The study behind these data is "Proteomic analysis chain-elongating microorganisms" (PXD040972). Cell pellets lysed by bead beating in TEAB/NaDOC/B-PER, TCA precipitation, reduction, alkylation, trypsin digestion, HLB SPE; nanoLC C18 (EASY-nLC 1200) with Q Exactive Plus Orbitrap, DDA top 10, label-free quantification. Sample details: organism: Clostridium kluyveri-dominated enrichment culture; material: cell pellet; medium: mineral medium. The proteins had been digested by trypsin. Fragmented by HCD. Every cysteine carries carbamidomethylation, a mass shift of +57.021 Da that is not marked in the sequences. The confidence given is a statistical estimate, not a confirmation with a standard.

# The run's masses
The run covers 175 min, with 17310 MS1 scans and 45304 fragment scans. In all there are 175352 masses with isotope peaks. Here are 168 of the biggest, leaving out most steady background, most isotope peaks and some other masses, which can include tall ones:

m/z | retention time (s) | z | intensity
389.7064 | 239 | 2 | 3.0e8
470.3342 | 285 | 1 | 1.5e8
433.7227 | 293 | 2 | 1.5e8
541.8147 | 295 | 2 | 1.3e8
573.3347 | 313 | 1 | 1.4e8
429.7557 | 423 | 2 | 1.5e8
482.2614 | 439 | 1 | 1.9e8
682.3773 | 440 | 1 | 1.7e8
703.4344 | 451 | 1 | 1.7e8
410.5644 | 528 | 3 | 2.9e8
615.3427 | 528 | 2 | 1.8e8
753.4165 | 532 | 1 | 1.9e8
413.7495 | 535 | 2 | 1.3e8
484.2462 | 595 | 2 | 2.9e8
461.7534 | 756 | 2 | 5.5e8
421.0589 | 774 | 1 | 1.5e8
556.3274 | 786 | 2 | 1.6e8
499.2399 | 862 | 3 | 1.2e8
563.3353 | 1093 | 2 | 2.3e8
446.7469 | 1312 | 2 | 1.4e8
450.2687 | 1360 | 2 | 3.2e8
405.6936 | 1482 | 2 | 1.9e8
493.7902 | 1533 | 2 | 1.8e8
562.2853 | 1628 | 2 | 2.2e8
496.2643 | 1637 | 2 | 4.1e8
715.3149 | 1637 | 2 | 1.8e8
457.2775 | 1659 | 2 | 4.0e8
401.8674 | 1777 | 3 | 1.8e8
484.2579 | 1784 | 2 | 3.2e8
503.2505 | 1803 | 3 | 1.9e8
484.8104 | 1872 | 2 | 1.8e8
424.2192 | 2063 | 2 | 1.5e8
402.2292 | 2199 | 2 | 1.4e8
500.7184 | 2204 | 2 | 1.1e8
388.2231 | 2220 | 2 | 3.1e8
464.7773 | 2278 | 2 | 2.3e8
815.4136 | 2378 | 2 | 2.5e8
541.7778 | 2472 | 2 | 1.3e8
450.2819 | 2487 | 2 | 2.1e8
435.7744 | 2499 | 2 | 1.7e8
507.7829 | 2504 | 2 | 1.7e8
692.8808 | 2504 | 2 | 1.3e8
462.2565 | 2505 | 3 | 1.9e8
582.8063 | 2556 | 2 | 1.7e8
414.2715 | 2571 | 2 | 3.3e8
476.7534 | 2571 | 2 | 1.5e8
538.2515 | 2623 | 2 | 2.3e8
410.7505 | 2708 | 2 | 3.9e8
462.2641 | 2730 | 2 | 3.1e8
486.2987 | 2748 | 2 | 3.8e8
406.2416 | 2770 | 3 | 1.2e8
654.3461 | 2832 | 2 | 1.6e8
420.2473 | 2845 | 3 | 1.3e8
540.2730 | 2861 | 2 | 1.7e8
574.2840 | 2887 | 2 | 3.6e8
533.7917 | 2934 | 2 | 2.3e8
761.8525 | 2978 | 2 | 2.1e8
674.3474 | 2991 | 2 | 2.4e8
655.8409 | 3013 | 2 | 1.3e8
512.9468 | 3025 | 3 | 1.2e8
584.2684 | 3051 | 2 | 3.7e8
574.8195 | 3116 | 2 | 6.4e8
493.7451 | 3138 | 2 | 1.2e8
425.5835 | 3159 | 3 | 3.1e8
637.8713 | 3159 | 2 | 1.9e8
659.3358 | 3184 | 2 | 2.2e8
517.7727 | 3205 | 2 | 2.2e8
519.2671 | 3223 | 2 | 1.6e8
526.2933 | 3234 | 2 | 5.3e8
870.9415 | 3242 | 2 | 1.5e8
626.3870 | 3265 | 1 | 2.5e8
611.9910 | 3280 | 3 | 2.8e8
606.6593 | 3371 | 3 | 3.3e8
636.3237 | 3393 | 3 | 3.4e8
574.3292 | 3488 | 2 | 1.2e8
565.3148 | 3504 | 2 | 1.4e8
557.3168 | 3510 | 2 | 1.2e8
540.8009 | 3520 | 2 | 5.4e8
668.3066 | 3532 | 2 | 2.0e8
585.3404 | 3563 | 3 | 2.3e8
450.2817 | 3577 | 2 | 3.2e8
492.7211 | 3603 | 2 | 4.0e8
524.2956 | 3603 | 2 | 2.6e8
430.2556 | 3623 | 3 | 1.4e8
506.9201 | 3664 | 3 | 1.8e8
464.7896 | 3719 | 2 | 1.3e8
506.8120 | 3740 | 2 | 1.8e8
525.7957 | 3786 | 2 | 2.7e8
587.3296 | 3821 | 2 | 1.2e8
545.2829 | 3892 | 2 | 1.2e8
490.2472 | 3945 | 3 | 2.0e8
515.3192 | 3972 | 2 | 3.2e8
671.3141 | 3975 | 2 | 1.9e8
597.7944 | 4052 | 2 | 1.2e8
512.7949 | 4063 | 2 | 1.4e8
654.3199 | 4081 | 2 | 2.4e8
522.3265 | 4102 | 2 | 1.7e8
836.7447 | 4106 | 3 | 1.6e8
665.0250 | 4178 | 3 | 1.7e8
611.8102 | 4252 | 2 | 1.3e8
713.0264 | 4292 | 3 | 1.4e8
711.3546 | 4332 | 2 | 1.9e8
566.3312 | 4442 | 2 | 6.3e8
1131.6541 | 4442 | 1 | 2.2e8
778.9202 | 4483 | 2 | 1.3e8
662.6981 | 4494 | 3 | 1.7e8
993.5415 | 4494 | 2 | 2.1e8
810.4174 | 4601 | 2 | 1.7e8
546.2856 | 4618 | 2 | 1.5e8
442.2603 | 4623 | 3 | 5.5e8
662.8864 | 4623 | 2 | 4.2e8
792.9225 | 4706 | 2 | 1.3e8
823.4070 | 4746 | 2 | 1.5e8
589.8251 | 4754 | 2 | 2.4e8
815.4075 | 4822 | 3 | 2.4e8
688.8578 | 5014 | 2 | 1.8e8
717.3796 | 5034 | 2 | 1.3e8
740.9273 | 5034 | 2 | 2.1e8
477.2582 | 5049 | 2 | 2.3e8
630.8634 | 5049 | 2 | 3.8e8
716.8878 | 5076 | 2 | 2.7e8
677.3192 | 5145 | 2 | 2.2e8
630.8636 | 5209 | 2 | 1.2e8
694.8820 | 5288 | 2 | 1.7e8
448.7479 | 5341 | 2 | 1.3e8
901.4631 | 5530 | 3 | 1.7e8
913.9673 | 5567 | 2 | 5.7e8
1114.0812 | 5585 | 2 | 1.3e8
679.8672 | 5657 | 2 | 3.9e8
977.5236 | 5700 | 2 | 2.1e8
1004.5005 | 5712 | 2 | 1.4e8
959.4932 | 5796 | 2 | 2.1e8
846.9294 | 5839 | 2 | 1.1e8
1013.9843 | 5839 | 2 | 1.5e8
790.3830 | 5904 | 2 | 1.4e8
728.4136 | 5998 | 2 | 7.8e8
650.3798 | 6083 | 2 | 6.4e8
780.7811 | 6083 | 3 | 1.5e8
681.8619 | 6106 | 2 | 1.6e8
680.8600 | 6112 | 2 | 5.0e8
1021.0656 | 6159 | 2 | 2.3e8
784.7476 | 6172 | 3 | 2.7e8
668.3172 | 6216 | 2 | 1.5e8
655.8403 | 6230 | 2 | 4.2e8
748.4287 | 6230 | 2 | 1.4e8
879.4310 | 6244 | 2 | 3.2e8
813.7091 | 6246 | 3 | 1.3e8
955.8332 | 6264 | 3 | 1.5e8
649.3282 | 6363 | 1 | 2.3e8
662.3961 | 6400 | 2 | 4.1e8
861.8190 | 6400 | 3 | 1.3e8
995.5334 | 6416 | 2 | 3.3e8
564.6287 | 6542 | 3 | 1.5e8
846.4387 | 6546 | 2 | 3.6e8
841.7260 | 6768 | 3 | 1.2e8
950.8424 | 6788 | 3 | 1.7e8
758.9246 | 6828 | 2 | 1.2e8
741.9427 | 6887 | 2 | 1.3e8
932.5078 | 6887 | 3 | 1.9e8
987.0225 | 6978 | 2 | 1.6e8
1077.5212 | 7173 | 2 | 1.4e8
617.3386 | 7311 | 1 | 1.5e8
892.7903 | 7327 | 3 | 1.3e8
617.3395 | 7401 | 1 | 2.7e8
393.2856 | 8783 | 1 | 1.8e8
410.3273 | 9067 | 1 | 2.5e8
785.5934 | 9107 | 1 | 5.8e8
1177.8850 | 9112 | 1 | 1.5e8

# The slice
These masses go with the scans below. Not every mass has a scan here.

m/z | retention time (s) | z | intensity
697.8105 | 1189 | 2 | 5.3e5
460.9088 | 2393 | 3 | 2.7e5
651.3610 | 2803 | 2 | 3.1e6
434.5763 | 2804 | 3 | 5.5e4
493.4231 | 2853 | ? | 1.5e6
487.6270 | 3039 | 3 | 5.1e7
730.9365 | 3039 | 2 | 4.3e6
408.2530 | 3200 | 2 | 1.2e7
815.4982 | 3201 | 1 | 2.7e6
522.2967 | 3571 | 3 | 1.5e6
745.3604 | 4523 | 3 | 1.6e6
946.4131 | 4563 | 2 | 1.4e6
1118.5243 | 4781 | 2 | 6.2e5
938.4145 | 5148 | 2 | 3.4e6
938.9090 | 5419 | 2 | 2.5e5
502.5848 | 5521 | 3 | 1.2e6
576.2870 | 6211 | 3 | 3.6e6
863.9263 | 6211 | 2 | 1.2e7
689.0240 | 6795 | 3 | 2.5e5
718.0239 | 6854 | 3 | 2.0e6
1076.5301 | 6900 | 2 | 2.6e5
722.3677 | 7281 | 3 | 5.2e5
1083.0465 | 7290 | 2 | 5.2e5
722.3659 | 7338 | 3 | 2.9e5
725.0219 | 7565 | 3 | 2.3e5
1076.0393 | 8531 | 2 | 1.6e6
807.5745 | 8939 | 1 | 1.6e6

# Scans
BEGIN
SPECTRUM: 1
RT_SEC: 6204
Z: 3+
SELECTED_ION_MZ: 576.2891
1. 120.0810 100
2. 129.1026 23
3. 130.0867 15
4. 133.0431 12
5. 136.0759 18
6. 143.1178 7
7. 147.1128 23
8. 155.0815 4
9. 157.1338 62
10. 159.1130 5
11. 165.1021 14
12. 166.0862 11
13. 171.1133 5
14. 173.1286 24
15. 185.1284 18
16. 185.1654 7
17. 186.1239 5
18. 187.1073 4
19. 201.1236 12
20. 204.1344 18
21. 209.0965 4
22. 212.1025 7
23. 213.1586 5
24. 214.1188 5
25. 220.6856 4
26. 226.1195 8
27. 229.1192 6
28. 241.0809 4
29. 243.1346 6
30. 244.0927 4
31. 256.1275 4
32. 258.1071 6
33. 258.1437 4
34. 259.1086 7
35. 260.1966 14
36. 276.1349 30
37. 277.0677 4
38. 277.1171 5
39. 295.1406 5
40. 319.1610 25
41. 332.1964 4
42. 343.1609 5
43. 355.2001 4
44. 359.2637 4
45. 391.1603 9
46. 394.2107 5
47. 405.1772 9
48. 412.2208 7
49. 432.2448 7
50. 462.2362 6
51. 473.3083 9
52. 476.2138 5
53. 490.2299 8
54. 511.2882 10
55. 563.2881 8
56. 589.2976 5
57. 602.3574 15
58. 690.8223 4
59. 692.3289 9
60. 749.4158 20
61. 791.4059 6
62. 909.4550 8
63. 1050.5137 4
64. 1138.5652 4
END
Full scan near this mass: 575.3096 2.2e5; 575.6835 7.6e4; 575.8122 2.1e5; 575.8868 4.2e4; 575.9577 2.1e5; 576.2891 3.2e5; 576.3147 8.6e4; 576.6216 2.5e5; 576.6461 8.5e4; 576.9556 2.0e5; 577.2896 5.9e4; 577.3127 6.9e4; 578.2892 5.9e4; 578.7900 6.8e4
Ions assigned:
y1: 147.1128
y2: 260.1966
y3: 359.2637
y4: 473.3083
y5: 602.3574
y6: 749.4158
y7: 909.4550
y10: 1138.5652
b2: 185.1284
b3: 332.1964
b5: 589.2976
y1-H2O: 129.1026
y1-NH3: 130.0867
a2: 157.1338
int(VI-CO): 185.1654
int(NV-CO): 186.1239
int(VI): 213.1586
int(NV): 214.1188
int(EN): 244.0927
int(QE): 258.1071
int(FE-H2O): 259.1086
int(FQ): 276.1349
int(FE): 277.1171
int(ENV): 343.1609
int(FEN): 391.1603
int(FQE): 405.1772
int(FQEA): 476.2138
int(FENV): 490.2299
imm F: 120.0810
imm C(cam): 133.0431
Peptide: AIFQEAGTCFENVIK
Match confidence: very high

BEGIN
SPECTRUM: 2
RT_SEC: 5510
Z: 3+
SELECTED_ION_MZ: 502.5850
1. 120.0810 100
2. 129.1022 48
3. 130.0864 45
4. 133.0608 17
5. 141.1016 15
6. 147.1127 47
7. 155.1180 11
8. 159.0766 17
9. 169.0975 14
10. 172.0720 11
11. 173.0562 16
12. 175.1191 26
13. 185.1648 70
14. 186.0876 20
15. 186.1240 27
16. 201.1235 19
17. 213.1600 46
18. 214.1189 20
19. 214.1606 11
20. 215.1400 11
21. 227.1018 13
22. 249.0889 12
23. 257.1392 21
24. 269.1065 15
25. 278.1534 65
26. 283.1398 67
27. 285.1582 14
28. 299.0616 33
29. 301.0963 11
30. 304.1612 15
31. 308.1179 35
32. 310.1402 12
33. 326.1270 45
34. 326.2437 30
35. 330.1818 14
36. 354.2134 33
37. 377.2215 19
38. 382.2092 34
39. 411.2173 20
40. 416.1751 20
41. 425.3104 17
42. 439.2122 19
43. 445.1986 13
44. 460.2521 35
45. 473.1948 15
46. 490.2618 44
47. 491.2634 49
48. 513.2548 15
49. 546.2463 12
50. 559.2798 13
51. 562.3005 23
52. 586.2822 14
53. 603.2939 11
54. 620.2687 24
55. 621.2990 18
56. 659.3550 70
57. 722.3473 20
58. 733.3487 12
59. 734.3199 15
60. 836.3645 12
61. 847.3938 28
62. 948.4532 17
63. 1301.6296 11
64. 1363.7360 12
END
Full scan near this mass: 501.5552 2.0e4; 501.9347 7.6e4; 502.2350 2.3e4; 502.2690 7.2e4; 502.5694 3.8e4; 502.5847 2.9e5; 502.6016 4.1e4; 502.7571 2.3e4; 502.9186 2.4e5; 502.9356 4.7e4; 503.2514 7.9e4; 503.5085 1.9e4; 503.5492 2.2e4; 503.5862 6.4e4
Ions assigned:
y1: 147.1127
y2: 278.1534
y3: 377.2215
y4: 491.2634
y5: 562.3005
y6: 659.3550
y6^2: 330.1818
b4: 439.2122
b5: 586.2822
b6: 733.3487
b7: 847.3938
y1-H2O: 129.1022
y1-NH3: 130.0864
a4: 411.2173
int(NPA): 283.1398
int(ANV): 285.1582
int(GMH): 326.1270
int(PANV): 382.2092
int(MHF): 416.1751
int(GMHF): 473.1948
int(HFFN): 546.2463
imm F: 120.0810
Peptide: IGMHFFNPANVMK
Match confidence: very high

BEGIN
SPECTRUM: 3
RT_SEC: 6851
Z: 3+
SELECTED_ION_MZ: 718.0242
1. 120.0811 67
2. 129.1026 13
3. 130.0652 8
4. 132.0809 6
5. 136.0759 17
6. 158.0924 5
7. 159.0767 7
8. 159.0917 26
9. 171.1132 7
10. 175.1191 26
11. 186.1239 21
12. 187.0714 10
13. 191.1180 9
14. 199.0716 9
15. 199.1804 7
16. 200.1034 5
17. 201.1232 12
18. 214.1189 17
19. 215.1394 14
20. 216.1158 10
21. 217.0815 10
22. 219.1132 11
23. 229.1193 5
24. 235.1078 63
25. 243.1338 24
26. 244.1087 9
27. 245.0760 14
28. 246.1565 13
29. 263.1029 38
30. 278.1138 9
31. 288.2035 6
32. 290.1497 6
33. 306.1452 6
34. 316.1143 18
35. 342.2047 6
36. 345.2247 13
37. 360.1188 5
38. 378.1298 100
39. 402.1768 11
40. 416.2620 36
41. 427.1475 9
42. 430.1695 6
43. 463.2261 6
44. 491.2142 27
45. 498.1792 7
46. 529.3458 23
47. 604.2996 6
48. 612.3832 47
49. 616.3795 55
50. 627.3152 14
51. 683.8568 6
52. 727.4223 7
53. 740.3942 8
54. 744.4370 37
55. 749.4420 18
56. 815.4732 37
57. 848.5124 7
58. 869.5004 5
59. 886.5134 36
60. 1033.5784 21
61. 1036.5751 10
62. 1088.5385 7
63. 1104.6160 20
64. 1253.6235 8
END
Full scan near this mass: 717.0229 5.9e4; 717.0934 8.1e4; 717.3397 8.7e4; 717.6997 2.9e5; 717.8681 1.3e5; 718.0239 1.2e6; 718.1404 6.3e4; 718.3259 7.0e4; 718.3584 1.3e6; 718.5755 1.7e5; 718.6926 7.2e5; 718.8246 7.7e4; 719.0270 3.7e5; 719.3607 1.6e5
Ions assigned:
y1: 175.1191
y2: 246.1565
y3: 345.2247
y4: 416.2620
y5: 529.3458
y6: 616.3795
y7: 744.4370
y8: 815.4732
y9: 886.5134
y10: 1033.5784
y11: 1104.6160
b2: 263.1029
b3: 378.1298
b4: 491.2142
b5: 604.2996
y1-NH3: 158.0924
b3-H2O: 360.1188
a2: 235.1078
int(AN(+0.98)-CO): 159.0767
int(AV): 171.1132
int(AN(+0.98)): 187.0714
int(AF-CO): 191.1180
int(AQ): 200.1034
int(SI): 201.1232
int(IE-CO): 215.1394
int(N(+0.98)E-CO): 217.0815
int(AF): 219.1132
int(DL): 229.1193
int(IE): 243.1338
int(N(+0.98)E): 245.0760
int(AFA): 290.1497
int(EAN(+0.98)): 316.1143
int(DLI): 342.2047
imm F: 120.0811
Peptide: DFDLIEAN(+0.98)EAFAAQSIAVAR
Match confidence: moderate
Close rivals: DFDLIEANEAFAAQSIAVAR with an M+1 precursor (very low)

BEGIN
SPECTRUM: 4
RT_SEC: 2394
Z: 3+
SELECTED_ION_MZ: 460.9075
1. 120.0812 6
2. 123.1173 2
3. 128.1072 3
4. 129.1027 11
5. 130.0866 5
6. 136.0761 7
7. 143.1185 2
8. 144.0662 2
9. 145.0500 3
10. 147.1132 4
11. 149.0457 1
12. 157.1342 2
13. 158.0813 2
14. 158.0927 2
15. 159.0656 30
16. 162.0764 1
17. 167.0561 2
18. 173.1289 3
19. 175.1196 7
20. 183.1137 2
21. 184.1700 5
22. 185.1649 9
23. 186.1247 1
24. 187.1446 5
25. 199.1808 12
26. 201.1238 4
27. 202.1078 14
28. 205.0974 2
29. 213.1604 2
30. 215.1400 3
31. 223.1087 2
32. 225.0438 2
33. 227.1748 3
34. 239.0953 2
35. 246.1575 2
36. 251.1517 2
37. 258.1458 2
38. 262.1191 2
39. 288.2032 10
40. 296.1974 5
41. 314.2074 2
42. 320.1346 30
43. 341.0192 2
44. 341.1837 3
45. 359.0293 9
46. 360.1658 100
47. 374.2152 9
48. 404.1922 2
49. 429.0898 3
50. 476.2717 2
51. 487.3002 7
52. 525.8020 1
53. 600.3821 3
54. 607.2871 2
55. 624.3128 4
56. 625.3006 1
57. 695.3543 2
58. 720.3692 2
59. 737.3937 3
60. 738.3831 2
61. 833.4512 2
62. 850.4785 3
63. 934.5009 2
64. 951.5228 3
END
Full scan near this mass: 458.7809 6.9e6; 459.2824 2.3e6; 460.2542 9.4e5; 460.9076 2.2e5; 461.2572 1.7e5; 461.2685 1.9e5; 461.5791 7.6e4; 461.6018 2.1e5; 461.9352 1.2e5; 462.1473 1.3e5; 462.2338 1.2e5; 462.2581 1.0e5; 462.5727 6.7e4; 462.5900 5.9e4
Ions assigned:
y1: 175.1196
y2: 246.1575
y3: 374.2152
y4: 487.3002
y5: 600.3821
y1-NH3: 158.0927
imm Y: 136.0761
Peptide: SKSYEGELIQAR
Match confidence: moderate

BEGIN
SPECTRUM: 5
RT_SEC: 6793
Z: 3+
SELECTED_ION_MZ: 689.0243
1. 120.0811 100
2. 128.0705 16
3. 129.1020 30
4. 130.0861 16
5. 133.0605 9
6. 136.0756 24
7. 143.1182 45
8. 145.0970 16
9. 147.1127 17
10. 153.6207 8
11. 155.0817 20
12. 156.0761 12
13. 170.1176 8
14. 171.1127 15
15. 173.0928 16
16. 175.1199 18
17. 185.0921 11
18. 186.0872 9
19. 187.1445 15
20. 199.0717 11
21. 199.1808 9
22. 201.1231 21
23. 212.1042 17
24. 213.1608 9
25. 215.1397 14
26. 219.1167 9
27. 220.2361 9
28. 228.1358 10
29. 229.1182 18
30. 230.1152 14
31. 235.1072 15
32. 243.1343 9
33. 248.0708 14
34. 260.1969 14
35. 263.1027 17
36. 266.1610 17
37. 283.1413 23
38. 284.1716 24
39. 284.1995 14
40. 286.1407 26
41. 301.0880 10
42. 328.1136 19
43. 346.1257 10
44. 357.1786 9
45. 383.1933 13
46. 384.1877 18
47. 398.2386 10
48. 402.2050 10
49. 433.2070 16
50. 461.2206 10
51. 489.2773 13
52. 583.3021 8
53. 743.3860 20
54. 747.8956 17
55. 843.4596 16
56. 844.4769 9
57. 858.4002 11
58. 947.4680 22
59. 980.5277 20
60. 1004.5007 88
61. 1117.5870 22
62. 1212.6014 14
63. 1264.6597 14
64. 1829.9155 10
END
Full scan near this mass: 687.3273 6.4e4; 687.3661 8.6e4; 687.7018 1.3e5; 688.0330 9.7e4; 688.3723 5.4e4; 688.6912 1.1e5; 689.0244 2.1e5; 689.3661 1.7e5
Ions assigned:
y1: 147.1127
y2: 284.1716
y6: 743.3860
y9: 1004.5007
y11: 1264.6597
b2: 173.0928
b4: 402.2050
b9: 947.4680
b11: 1117.5870
y1-H2O: 129.1020
y1-NH3: 130.0861
y2-H2O: 266.1610
b2-H2O: 155.0817
b3-H2O: 283.1413
b4-H2O: 384.1877
a2: 145.0970
int(IGG): 228.1358
int(LGI): 284.1995
int(GID): 286.1407
int(GIDF): 433.2070
imm F: 120.0811
Peptide: ATQTLGIDFIGGFSCLVHK with an M+1 precursor
Match confidence: very high

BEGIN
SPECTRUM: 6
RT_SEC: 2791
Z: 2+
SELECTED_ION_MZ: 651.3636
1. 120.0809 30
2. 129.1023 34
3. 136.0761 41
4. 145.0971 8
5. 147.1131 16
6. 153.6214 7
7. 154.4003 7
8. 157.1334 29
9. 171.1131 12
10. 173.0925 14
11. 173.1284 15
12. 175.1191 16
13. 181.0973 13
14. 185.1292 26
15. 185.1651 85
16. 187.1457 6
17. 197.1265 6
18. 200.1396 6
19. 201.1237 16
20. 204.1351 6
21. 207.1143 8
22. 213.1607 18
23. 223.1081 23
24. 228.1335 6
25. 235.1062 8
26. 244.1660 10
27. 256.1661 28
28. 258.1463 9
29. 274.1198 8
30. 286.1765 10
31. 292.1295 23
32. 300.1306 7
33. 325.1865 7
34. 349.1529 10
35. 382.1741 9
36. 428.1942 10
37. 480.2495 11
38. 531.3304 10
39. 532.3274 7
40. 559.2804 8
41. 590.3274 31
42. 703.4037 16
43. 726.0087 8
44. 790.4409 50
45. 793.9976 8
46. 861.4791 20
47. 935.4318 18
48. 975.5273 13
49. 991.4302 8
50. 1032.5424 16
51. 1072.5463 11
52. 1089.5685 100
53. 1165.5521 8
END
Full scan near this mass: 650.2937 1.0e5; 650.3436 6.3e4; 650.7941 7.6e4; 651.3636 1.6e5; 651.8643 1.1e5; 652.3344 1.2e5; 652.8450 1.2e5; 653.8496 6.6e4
Ions assigned:
y1: 175.1191
y5: 590.3274
y6: 703.4037
y7: 790.4409
y8: 861.4791
y9: 975.5273
y10: 1032.5424
y11: 1089.5685
b2: 213.1607
y11-NH3: 1072.5463
a2: 185.1651
int(IG): 171.1131
int(SI-CO): 173.1284
int(SI): 201.1237
int(IGG): 228.1335
int(GGNA): 300.1306
Peptide: VIGGNASISQSIR
Match confidence: very high

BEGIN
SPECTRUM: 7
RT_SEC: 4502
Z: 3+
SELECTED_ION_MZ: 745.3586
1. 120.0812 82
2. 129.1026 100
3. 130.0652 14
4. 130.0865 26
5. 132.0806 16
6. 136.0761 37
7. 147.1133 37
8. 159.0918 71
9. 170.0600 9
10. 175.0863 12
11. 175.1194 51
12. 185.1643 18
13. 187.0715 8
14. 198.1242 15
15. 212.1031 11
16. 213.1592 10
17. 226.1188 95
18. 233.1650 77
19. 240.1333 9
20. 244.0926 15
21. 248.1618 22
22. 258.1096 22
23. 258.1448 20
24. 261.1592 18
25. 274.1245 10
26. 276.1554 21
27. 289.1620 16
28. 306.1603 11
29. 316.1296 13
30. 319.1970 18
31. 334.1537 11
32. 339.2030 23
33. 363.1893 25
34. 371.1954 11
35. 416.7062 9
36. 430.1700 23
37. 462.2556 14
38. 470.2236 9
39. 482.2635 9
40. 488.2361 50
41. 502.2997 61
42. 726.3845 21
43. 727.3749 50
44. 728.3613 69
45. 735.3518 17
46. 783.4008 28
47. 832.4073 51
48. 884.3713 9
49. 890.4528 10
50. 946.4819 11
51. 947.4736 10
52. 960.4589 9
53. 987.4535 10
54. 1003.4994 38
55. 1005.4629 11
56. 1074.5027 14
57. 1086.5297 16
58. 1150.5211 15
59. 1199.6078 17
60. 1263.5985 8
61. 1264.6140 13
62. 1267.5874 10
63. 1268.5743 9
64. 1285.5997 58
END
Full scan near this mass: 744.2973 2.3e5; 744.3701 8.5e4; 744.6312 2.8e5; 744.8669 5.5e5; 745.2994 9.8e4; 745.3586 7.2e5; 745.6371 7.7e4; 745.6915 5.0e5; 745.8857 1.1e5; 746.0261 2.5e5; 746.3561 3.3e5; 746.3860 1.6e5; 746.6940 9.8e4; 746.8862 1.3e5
Ions assigned:
y1: 147.1133
y2: 276.1554
y3: 363.1893
y4: 462.2556
y7: 735.3518
y8: 832.4073
y8^2: 416.7062
y10: 960.4589
y12: 1074.5027
y14: 1285.5997
y19^2: 987.4535
b2: 261.1592
y1-H2O: 129.1026
y1-NH3: 130.0865
y2-H2O: 258.1448
y14-H2O: 1267.5874
y14-NH3: 1268.5743
a2: 233.1650
int(GAP): 226.1188
int(WEN): 430.1700
int(PSGEV): 470.2236
imm F: 120.0812
imm W: 159.0918
Peptide: IFWENMKPNGGGAPSGEVSEK
Match confidence: very high

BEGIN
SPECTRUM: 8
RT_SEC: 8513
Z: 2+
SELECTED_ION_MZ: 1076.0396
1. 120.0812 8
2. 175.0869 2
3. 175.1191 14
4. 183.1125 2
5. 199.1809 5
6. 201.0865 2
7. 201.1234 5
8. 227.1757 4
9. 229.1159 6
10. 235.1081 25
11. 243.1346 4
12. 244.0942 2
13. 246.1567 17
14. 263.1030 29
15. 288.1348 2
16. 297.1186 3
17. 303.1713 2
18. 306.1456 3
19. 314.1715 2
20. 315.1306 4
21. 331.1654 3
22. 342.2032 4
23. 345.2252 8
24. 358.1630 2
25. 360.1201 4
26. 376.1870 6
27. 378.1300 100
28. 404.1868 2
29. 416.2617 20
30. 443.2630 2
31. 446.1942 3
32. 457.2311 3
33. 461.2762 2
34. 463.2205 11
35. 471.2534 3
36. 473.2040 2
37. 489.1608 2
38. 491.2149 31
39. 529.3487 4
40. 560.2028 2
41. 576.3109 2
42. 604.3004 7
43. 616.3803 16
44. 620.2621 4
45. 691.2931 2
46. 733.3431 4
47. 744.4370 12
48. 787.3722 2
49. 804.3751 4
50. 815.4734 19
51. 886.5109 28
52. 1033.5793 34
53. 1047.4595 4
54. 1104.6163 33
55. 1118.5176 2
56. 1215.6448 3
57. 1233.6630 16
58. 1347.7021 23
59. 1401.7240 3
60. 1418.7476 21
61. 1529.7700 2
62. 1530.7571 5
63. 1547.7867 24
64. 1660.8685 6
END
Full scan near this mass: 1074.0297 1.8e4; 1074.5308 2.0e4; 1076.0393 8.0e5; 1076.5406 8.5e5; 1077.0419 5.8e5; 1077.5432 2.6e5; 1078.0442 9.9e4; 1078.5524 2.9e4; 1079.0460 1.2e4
Ions assigned:
y1: 175.1191
y2: 246.1567
y3: 345.2252
y4: 416.2617
y5: 529.3487
y6: 616.3803
y7: 744.4370
y8: 815.4734
y9: 886.5109
y10: 1033.5793
y11: 1104.6163
y12: 1233.6630
y13: 1347.7021
y14: 1418.7476
y15: 1547.7867
y16: 1660.8685
b2: 263.1030
b3: 378.1300
b4: 491.2149
b5: 604.3004
b6: 733.3431
b7: 804.3751
b9: 1047.4595
y12-H2O: 1215.6448
y14-NH3: 1401.7240
y15-H2O: 1529.7700
y15-NH3: 1530.7571
b3-H2O: 360.1201
b4-H2O: 473.2040
a2: 235.1081
a4: 463.2205
int(SI-H2O): 183.1125
int(LI-CO): 199.1809
int(EA): 201.0865
int(SI): 201.1234
int(LI): 227.1757
int(IE): 243.1346
int(NE): 244.0942
int(EAN-H2O): 297.1186
int(IEA): 314.1715
int(EAN): 315.1306
int(DLI): 342.2032
int(FDL): 376.1870
imm F: 120.0812
Peptide: DFDLIEANEAFAAQSIAVAR
Match confidence: very high

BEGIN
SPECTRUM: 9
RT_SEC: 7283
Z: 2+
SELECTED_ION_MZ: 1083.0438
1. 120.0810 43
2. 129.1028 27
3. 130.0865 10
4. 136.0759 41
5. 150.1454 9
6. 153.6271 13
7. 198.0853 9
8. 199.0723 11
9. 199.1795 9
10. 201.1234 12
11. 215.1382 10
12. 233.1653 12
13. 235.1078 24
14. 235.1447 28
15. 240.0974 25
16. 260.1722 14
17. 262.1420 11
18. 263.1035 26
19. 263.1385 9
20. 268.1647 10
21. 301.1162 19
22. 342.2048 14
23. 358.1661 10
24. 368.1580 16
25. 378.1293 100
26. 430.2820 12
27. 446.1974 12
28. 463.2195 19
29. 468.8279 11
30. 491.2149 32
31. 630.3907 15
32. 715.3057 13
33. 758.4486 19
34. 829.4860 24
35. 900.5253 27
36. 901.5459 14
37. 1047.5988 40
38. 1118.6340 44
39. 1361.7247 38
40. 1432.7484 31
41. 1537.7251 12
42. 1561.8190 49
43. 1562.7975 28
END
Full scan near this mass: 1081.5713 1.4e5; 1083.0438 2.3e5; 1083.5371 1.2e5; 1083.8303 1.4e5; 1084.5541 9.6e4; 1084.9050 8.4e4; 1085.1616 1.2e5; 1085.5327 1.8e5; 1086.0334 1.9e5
Compared with scan 8, this peptide measures about 14.01 Da heavier. Shared peaks include scan 8's b2, b3 and b4. Shifted by that mass: that scan's y2 to 260.1722, y6 to 630.3907, y7 to 758.4486, y8 to 829.4860, y9 to 900.5253.
Ions assigned:
y2: 260.1722
y4: 430.2820
y6: 630.3907
y7: 758.4486
y8: 829.4860
y9: 900.5253
y10: 1047.5988
y11: 1118.6340
y13: 1361.7247
y14: 1432.7484
y15: 1561.8190
b2: 263.1035
b3: 378.1293
b4: 491.2149
a2: 235.1078
a4: 463.2195
int(SI): 201.1234
int(DLI): 342.2048
imm F: 120.0810
Peptide: DFDLIEANEAFAAQSIAVAR(+14.02)
Match confidence: high

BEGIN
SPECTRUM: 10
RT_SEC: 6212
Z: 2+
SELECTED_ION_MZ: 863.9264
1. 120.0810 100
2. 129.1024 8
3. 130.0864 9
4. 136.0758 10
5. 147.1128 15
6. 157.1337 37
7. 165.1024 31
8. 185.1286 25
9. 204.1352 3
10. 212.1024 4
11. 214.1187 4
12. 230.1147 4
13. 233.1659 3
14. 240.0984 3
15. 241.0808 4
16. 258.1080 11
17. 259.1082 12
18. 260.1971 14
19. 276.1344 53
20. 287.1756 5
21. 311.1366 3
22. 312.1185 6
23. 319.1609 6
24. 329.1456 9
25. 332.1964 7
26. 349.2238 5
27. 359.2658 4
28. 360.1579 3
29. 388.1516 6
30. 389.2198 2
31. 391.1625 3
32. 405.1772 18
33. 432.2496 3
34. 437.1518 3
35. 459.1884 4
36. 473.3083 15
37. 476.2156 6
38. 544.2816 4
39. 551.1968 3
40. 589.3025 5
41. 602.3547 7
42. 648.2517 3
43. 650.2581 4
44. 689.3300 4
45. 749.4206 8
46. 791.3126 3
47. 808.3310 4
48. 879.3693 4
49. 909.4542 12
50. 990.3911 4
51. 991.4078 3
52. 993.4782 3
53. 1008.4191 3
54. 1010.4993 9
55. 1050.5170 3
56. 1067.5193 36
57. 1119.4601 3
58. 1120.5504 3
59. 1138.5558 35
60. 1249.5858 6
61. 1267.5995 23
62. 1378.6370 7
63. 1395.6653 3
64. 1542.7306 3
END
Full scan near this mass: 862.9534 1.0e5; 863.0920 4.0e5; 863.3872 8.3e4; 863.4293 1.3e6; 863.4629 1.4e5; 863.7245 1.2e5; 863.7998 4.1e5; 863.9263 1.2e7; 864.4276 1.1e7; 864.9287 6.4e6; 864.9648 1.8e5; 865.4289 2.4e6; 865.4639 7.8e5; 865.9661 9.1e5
The same neutral mass as scan 1, in a different charge state and at about the same time. Shared peaks include scan 1's y1, y2, y3, y4, y5, y6, y7 and y10.
Ions assigned:
y1: 147.1128
y2: 260.1971
y3: 359.2658
y4: 473.3083
y5: 602.3547
y6: 749.4206
y7: 909.4542
y8: 1010.4993
y9: 1067.5193
y10: 1138.5558
y11: 1267.5995
y12: 1395.6653
y13: 1542.7306
b2: 185.1286
b3: 332.1964
b5: 589.3025
y1-H2O: 129.1024
y1-NH3: 130.0864
y8-NH3: 993.4782
y10-H2O: 1120.5504
y11-H2O: 1249.5858
y12-NH3: 1378.6370
y12-H2O^2: 689.3300
a2: 157.1337
int(AGT-H2O): 212.1024
int(NV): 214.1187
int(AGT): 230.1147
int(QE-H2O): 240.0984
int(QE): 258.1080
int(FQ): 276.1344
int(QEA-H2O): 311.1366
int(QEA): 329.1456
int(IFQ): 389.2198
int(FEN): 391.1625
int(FQE): 405.1772
int(CFE): 437.1518
int(FQEA): 476.2156
int(CFEN): 551.1968
imm F: 120.0810
Peptide: AIFQEAGTCFENVIK
Match confidence: very high

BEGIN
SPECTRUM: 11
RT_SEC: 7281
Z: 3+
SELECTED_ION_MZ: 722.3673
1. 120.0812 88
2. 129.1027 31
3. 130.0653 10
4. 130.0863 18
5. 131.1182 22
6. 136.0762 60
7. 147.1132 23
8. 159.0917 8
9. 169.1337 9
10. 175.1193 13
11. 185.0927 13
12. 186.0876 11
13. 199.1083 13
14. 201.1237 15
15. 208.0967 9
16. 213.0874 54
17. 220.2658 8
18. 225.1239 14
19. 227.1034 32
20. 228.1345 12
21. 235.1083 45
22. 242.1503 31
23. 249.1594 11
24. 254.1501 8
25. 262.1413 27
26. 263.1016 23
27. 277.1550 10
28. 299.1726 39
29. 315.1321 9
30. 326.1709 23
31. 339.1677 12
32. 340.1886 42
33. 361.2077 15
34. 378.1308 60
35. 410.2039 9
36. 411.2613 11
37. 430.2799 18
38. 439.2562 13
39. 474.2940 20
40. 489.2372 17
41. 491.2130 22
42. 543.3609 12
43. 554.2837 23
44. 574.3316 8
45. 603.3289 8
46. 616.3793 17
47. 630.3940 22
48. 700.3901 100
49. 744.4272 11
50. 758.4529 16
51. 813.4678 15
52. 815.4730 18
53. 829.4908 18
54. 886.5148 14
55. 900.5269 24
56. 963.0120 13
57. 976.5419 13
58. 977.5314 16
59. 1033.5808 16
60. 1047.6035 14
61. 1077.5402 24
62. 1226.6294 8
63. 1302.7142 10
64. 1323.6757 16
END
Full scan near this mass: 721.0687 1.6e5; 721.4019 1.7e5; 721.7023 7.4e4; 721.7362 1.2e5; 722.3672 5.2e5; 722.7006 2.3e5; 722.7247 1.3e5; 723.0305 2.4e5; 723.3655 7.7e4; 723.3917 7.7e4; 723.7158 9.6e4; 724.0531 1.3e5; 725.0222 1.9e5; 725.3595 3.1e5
Ions assigned:
y4: 430.2799
y5: 543.3609
y6: 630.3940
y7: 758.4529
y8: 829.4908
y9: 900.5269
y10: 1047.6035
b2: 263.1016
b3: 378.1308
b4: 491.2130
a2: 235.1083
int(AVA): 242.1503
int(EAN): 315.1321
imm F: 120.0812
Peptide: DFDLIEANEAFAAQSIAVAR(+14.02)
Match confidence: very low

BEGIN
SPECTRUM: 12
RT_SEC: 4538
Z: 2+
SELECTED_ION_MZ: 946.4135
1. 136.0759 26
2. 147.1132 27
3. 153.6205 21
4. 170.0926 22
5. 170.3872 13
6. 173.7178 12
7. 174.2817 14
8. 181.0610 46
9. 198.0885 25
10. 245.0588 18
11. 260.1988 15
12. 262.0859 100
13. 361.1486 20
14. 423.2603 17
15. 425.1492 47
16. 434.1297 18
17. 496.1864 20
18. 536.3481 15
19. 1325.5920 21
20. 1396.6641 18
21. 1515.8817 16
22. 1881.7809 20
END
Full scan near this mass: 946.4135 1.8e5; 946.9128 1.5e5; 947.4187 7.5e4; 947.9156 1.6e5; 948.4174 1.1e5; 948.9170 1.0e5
Ions assigned:
y1: 147.1132
y2: 260.1988
y3: 423.2603
y4: 536.3481
b2: 262.0859
b3: 425.1492
b4: 496.1864
b2-CH4SO: 198.0885
b2-NH3: 245.0588
b3-CH4SO: 361.1486
imm Y: 136.0759
Peptide: NM(+15.99)YAADDGNCEVLYLK
Match confidence: very high

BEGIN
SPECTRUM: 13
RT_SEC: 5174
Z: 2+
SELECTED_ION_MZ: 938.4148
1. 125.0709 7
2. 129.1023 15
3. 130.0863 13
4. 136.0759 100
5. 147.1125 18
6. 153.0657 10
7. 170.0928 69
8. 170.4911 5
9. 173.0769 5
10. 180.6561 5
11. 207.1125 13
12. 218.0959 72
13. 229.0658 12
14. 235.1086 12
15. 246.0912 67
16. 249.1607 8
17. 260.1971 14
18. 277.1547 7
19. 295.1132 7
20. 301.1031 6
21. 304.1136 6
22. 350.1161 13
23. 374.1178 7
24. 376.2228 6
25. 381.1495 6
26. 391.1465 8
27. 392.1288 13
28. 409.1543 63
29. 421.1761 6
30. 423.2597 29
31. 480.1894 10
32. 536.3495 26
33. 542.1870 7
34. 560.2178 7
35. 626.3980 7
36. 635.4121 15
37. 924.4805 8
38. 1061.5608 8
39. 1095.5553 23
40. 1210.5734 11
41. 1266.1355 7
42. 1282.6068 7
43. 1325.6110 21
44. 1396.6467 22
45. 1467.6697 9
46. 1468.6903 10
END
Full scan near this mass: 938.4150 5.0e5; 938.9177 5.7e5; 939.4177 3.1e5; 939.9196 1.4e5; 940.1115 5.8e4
Relative to scan 12, this peptide measures about 16.00 Da lighter. The peaks in common include scan 12's y1, y2, y3 and y4. Shifted by that mass: scan 12's b2 to 246.0912, b3 to 409.1543, b4 to 480.1894.
Ions assigned:
y1: 147.1125
y2: 260.1971
y3: 423.2597
y4: 536.3495
y5: 635.4121
y7: 924.4805
y9: 1095.5553
y10: 1210.5734
y11: 1325.6110
y12: 1396.6467
y13: 1467.6697
b2: 246.0912
b3: 409.1543
b4: 480.1894
y1-H2O: 129.1023
y1-NH3: 130.0863
b2-NH3: 229.0658
b3-H2O: 391.1465
b3-NH3: 392.1288
a2: 218.0959
int(YA-CO): 207.1125
int(YA): 235.1086
int(LY-CO): 249.1607
int(LY): 277.1547
int(MY): 295.1132
int(VLY): 376.2228
imm Y: 136.0759
Peptide: NMYAADDGNCEVLYLK
Match confidence: very high

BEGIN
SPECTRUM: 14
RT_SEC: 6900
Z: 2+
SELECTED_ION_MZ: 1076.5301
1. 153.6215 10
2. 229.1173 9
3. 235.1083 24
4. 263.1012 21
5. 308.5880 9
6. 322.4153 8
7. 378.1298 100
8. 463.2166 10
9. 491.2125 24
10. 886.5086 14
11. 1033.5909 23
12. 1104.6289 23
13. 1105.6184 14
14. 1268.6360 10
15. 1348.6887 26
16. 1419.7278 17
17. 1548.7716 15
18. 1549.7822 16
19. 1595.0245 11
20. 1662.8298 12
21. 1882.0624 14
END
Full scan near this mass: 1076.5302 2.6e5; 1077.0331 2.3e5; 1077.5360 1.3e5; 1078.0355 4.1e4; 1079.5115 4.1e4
Compared with scan 8, the neutral mass is about 0.98 Da heavier. The peaks in common include that scan's b2, b3, b4, y9, y10 and y11. Moved by the same mass: that scan's y13 to 1348.6887, y14 to 1419.7278, y15 to 1548.7716.
Ions assigned:
y9: 886.5086
y10: 1033.5909
y11: 1104.6289
y13: 1348.6887
y14: 1419.7278
y15: 1548.7716
b2: 263.1012
b3: 378.1298
b4: 491.2125
a2: 235.1083
a4: 463.2166
int(DL): 229.1173
y15 M+1: 1549.7822
Peptide: DFDLIEAN(+0.98)EAFAAQSIAVAR
Match confidence: high

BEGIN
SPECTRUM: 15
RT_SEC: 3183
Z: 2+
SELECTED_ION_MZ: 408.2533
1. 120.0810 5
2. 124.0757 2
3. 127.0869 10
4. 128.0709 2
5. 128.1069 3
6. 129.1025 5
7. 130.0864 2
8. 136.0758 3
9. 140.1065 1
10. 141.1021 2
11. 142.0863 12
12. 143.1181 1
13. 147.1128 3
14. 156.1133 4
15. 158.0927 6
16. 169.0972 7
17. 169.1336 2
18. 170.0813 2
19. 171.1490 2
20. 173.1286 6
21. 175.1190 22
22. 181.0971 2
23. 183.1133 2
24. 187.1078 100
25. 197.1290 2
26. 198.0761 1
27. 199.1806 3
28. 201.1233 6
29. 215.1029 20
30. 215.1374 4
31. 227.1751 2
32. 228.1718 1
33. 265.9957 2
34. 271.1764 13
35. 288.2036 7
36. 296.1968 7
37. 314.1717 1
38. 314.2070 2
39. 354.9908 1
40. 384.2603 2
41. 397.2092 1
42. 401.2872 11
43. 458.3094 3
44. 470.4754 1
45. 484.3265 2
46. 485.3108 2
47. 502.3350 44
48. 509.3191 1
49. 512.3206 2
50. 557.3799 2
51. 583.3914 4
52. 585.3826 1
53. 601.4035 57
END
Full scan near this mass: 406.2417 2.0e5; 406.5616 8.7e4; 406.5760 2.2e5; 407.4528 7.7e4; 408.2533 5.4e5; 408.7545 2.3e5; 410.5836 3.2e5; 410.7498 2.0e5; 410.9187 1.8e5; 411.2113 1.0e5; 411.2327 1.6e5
Ions assigned:
y1: 175.1190
y2: 288.2036
y3: 401.2872
y4: 502.3350
y5: 601.4035
b2: 215.1029
b3: 314.1717
y1-NH3: 158.0927
y2-NH3: 271.1764
y3-NH3: 384.2603
y4-H2O: 484.3265
y4-NH3: 485.3108
y5-H2O: 583.3914
b4-H2O: 397.2092
a2: 187.1078
int(VT-CO): 173.1286
int(VT-H2O): 183.1133
int(TI-H2O): 197.1290
int(IL-CO): 199.1806
int(VT): 201.1233
int(TI): 215.1374
int(IL): 227.1751
int(VTI-H2O): 296.1968
int(VTI): 314.2070
Peptide: DVVTILR
Match confidence: very high

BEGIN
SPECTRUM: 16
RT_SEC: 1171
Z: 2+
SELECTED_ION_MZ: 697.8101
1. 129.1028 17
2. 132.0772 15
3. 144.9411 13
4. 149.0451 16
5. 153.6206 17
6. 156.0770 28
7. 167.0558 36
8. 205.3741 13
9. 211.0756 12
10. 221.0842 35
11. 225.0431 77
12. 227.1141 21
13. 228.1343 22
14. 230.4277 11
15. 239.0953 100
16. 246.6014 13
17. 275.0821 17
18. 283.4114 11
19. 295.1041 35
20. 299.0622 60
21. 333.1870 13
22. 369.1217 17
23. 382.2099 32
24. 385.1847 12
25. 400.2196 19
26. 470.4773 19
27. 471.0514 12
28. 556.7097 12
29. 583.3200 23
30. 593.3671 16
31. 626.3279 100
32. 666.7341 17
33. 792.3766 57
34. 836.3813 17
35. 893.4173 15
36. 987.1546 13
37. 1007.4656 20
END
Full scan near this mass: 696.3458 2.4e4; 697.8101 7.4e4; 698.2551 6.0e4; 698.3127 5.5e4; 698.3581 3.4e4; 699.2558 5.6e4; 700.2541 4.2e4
Ions assigned:
y3: 333.1870
y7: 792.3766
y8: 893.4173
y9: 1007.4656
b2: 228.1343
Peptide: LNCNTPCTTTGR
Match confidence: high

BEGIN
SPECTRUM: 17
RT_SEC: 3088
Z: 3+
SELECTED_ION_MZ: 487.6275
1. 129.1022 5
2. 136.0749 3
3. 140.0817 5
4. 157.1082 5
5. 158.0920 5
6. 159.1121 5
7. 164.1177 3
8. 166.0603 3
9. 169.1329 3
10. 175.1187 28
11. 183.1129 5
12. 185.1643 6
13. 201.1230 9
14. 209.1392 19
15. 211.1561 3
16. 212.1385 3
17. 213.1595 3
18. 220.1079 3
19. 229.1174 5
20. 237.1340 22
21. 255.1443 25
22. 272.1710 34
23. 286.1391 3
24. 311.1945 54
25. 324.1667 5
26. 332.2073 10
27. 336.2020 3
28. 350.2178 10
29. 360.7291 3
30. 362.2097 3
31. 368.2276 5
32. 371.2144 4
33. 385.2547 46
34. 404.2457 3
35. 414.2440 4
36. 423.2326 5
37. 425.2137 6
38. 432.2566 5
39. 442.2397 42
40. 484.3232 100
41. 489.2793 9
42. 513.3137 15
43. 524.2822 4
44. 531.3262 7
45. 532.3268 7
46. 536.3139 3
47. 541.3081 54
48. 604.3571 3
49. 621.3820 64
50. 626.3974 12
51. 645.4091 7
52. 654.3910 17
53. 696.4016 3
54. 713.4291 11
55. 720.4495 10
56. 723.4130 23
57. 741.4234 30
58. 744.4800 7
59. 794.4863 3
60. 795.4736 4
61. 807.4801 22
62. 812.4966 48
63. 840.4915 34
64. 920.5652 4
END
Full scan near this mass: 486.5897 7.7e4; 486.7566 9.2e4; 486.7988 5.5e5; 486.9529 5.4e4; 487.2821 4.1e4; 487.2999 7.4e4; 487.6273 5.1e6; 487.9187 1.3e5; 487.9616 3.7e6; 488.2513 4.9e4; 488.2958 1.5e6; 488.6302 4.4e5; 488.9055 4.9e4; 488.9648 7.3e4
Ions assigned:
y1: 175.1187
y2: 272.1710
y3: 385.2547
y4: 484.3232
y5: 621.3820
y5^2: 311.1945
y6: 720.4495
y6^2: 360.7291
y7: 807.4801
y7^2: 404.2457
y8: 920.5652
b4: 442.2397
b5: 541.3081
b6: 654.3910
b7: 741.4234
b7^2: 371.2144
b8: 840.4915
b9^2: 489.2793
y1-H2O: 157.1082
y1-NH3: 158.0920
y2-NH3: 255.1443
y3-NH3: 368.2276
y5-NH3: 604.3571
b4-NH3: 425.2137
b5-NH3: 524.2822
b7-H2O: 723.4130
b7-H2O^2: 362.2097
a4: 414.2440
a5: 513.3137
a6: 626.3974
a7: 713.4291
a8: 812.4966
int(IS-H2O): 183.1129
int(VI-CO): 185.1643
int(IS): 201.1230
int(VH-CO): 209.1392
int(VI): 213.1595
int(EV): 229.1174
int(VH): 237.1340
int(VGE): 286.1391
int(SVH): 324.1667
int(VHV): 336.2020
int(HVI): 350.2178
int(SVHV): 423.2326
Peptide: RVGEVISVHVIPR
Match confidence: very high

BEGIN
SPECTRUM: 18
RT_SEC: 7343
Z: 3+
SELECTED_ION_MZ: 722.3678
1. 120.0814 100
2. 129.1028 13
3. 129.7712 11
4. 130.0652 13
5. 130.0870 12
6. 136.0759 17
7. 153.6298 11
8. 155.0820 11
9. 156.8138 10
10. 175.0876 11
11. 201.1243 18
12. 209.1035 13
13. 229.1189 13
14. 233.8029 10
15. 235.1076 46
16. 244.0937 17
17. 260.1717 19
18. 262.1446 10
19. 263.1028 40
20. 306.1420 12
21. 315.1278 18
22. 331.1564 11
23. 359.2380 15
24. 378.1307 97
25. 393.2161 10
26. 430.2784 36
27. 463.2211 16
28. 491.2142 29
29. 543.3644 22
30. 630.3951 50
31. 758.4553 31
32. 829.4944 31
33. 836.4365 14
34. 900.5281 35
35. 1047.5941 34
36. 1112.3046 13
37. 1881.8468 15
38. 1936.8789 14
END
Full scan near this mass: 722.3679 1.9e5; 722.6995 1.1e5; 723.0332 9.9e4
The same neutral mass as scan 9, at another charge. Recurring here: that scan's b4, y2, y4, y6, y7, y8, y9 and y10.
Ions assigned:
y2: 260.1717
y3: 359.2380
y4: 430.2784
y5: 543.3644
y6: 630.3951
y7: 758.4553
y8: 829.4944
y9: 900.5281
y10: 1047.5941
b2: 263.1028
b3: 378.1307
b4: 491.2142
a2: 235.1076
a4: 463.2211
int(SI): 201.1243
int(DL): 229.1189
int(NE): 244.0937
int(EAN): 315.1278
imm F: 120.0814
Peptide: DFDLIEANEAFAAQSIAVAR(+14.02)
Match confidence: high

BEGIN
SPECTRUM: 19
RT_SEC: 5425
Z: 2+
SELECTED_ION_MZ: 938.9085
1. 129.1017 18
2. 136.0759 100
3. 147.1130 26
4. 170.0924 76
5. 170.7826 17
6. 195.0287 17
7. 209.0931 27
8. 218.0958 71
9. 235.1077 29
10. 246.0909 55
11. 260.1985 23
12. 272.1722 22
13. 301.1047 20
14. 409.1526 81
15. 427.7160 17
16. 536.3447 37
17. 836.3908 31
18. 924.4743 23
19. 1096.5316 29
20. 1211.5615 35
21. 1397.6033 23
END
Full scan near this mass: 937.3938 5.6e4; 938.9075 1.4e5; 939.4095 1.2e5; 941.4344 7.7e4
Compared with scan 13, this peptide measures about 0.99 Da heavier. The peaks in common include scan 13's b2, b3, y1, y2, y4 and y7. Shifted by that mass: that scan's y9 to 1096.5316, y10 to 1211.5615, y12 to 1397.6033.
Ions assigned:
y1: 147.1130
y2: 260.1985
y4: 536.3447
y7: 924.4743
y9: 1096.5316
y10: 1211.5615
y12: 1397.6033
b2: 246.0909
b3: 409.1526
y1-H2O: 129.1017
a2: 218.0958
int(YA): 235.1077
imm Y: 136.0759
Peptide: NMYAADDGN(+0.98)CEVLYLK
Match confidence: high

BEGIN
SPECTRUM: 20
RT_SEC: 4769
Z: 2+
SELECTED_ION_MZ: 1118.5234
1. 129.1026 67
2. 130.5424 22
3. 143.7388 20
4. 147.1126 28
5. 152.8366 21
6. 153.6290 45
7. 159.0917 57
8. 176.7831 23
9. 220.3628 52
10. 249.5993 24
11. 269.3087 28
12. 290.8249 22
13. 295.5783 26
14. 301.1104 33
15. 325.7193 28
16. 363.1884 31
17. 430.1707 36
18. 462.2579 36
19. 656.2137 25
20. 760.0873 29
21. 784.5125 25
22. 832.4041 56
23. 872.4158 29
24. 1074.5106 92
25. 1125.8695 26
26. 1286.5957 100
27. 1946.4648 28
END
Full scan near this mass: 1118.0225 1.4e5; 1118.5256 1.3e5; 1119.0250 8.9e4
Ions assigned:
y1: 147.1126
y3: 363.1884
y4: 462.2579
y8: 832.4041
y12: 1074.5106
y14: 1286.5957
y1-H2O: 129.1026
int(WEN): 430.1707
imm W: 159.0917
Peptide: IFWENMKPN(+0.98)GGGAPSGEVSEK with an M+1 precursor
Match confidence: high

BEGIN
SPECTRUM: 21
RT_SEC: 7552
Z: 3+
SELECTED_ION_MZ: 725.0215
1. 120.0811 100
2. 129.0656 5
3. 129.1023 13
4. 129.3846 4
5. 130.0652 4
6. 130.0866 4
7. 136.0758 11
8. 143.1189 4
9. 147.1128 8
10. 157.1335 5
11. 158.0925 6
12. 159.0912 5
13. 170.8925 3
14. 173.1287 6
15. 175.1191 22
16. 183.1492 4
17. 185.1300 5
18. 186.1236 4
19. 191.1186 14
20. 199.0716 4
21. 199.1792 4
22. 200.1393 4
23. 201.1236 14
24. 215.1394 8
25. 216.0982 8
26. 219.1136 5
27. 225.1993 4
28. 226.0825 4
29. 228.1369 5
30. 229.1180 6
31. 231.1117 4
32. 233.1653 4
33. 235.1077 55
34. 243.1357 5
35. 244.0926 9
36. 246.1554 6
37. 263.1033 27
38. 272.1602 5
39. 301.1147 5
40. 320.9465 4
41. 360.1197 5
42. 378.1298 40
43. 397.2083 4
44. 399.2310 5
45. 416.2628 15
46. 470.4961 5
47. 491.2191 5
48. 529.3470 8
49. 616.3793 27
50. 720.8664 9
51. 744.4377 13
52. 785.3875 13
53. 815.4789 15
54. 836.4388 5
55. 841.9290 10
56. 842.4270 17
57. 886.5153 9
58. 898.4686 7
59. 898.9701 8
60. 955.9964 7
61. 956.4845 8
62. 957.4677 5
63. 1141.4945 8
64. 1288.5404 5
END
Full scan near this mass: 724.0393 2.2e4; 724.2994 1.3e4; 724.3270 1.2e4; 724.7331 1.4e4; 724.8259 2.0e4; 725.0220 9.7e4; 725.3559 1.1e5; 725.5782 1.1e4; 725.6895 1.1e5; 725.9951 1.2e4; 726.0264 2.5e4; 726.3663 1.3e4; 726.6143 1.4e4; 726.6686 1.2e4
Relative to scan 8, the neutral mass is about 21.98 Da heavier. Shared peaks include that scan's y1, y2, y4, y5, y6, y7, y8 and y9.
Ions assigned:
y1: 175.1191
y2: 246.1554
y4: 416.2628
y5: 529.3470
y6: 616.3793
y7: 744.4377
y8: 815.4789
y9: 886.5153
y14^2: 720.8664
y15^2: 785.3875
y16^2: 841.9290
y17^2: 898.4686
b2: 263.1033
b3: 378.1298
b4: 491.2191
y1-NH3: 158.0925
b3-H2O: 360.1197
a2: 235.1077
int(IA-CO): 157.1335
int(SI-CO): 173.1287
int(IA): 185.1300
int(AF-CO): 191.1186
int(SI): 201.1236
int(IE-CO): 215.1394
int(QS): 216.0982
int(AF): 219.1136
int(DL): 229.1180
int(IE): 243.1357
int(SIA): 272.1602
imm F: 120.0811
y16^2 M+1: 842.4270
y17^2 M+1: 898.9701
Peptide: DFDLIEANEAFAAQSIAVAR and a sodium ion in place of a proton (+21.982 Da), position not fixed by the fragments
Match confidence: high

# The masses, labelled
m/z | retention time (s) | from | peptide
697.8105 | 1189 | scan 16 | LNCNTPCTTTGR
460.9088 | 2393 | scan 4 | SKSYEGELIQAR (uncertain)
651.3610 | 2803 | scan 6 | VIGGNASISQSIR
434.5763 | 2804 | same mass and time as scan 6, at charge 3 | VIGGNASISQSIR
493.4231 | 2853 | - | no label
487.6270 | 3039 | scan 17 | RVGEVISVHVIPR
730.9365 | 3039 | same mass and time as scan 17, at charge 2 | RVGEVISVHVIPR
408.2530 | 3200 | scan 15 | DVVTILR
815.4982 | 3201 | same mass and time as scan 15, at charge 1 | DVVTILR
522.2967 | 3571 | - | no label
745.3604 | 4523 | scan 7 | IFWENMKPNGGGAPSGEVSEK
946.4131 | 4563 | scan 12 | NM(+15.99)YAADDGNCEVLYLK
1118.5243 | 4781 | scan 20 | IFWENMKPN(+0.98)GGGAPSGEVSEK with an M+1 precursor
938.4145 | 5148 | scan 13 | NMYAADDGNCEVLYLK
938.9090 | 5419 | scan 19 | NMYAADDGN(+0.98)CEVLYLK
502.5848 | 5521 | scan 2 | IGMHFFNPANVMK
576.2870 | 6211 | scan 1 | AIFQEAGTCFENVIK
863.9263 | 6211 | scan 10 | AIFQEAGTCFENVIK
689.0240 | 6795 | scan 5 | ATQTLGIDFIGGFSCLVHK with an M+1 precursor
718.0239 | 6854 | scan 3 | DFDLIEAN(+0.98)EAFAAQSIAVAR (uncertain)
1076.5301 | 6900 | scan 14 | DFDLIEAN(+0.98)EAFAAQSIAVAR
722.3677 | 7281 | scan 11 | DFDLIEANEAFAAQSIAVAR(+14.02) (only a guess)
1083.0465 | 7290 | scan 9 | DFDLIEANEAFAAQSIAVAR(+14.02)
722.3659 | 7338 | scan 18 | DFDLIEANEAFAAQSIAVAR(+14.02)
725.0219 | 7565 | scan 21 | DFDLIEANEAFAAQSIAVAR + a sodium ion in place of a proton (+21.982 Da) (site open)
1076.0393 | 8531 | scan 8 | DFDLIEANEAFAAQSIAVAR
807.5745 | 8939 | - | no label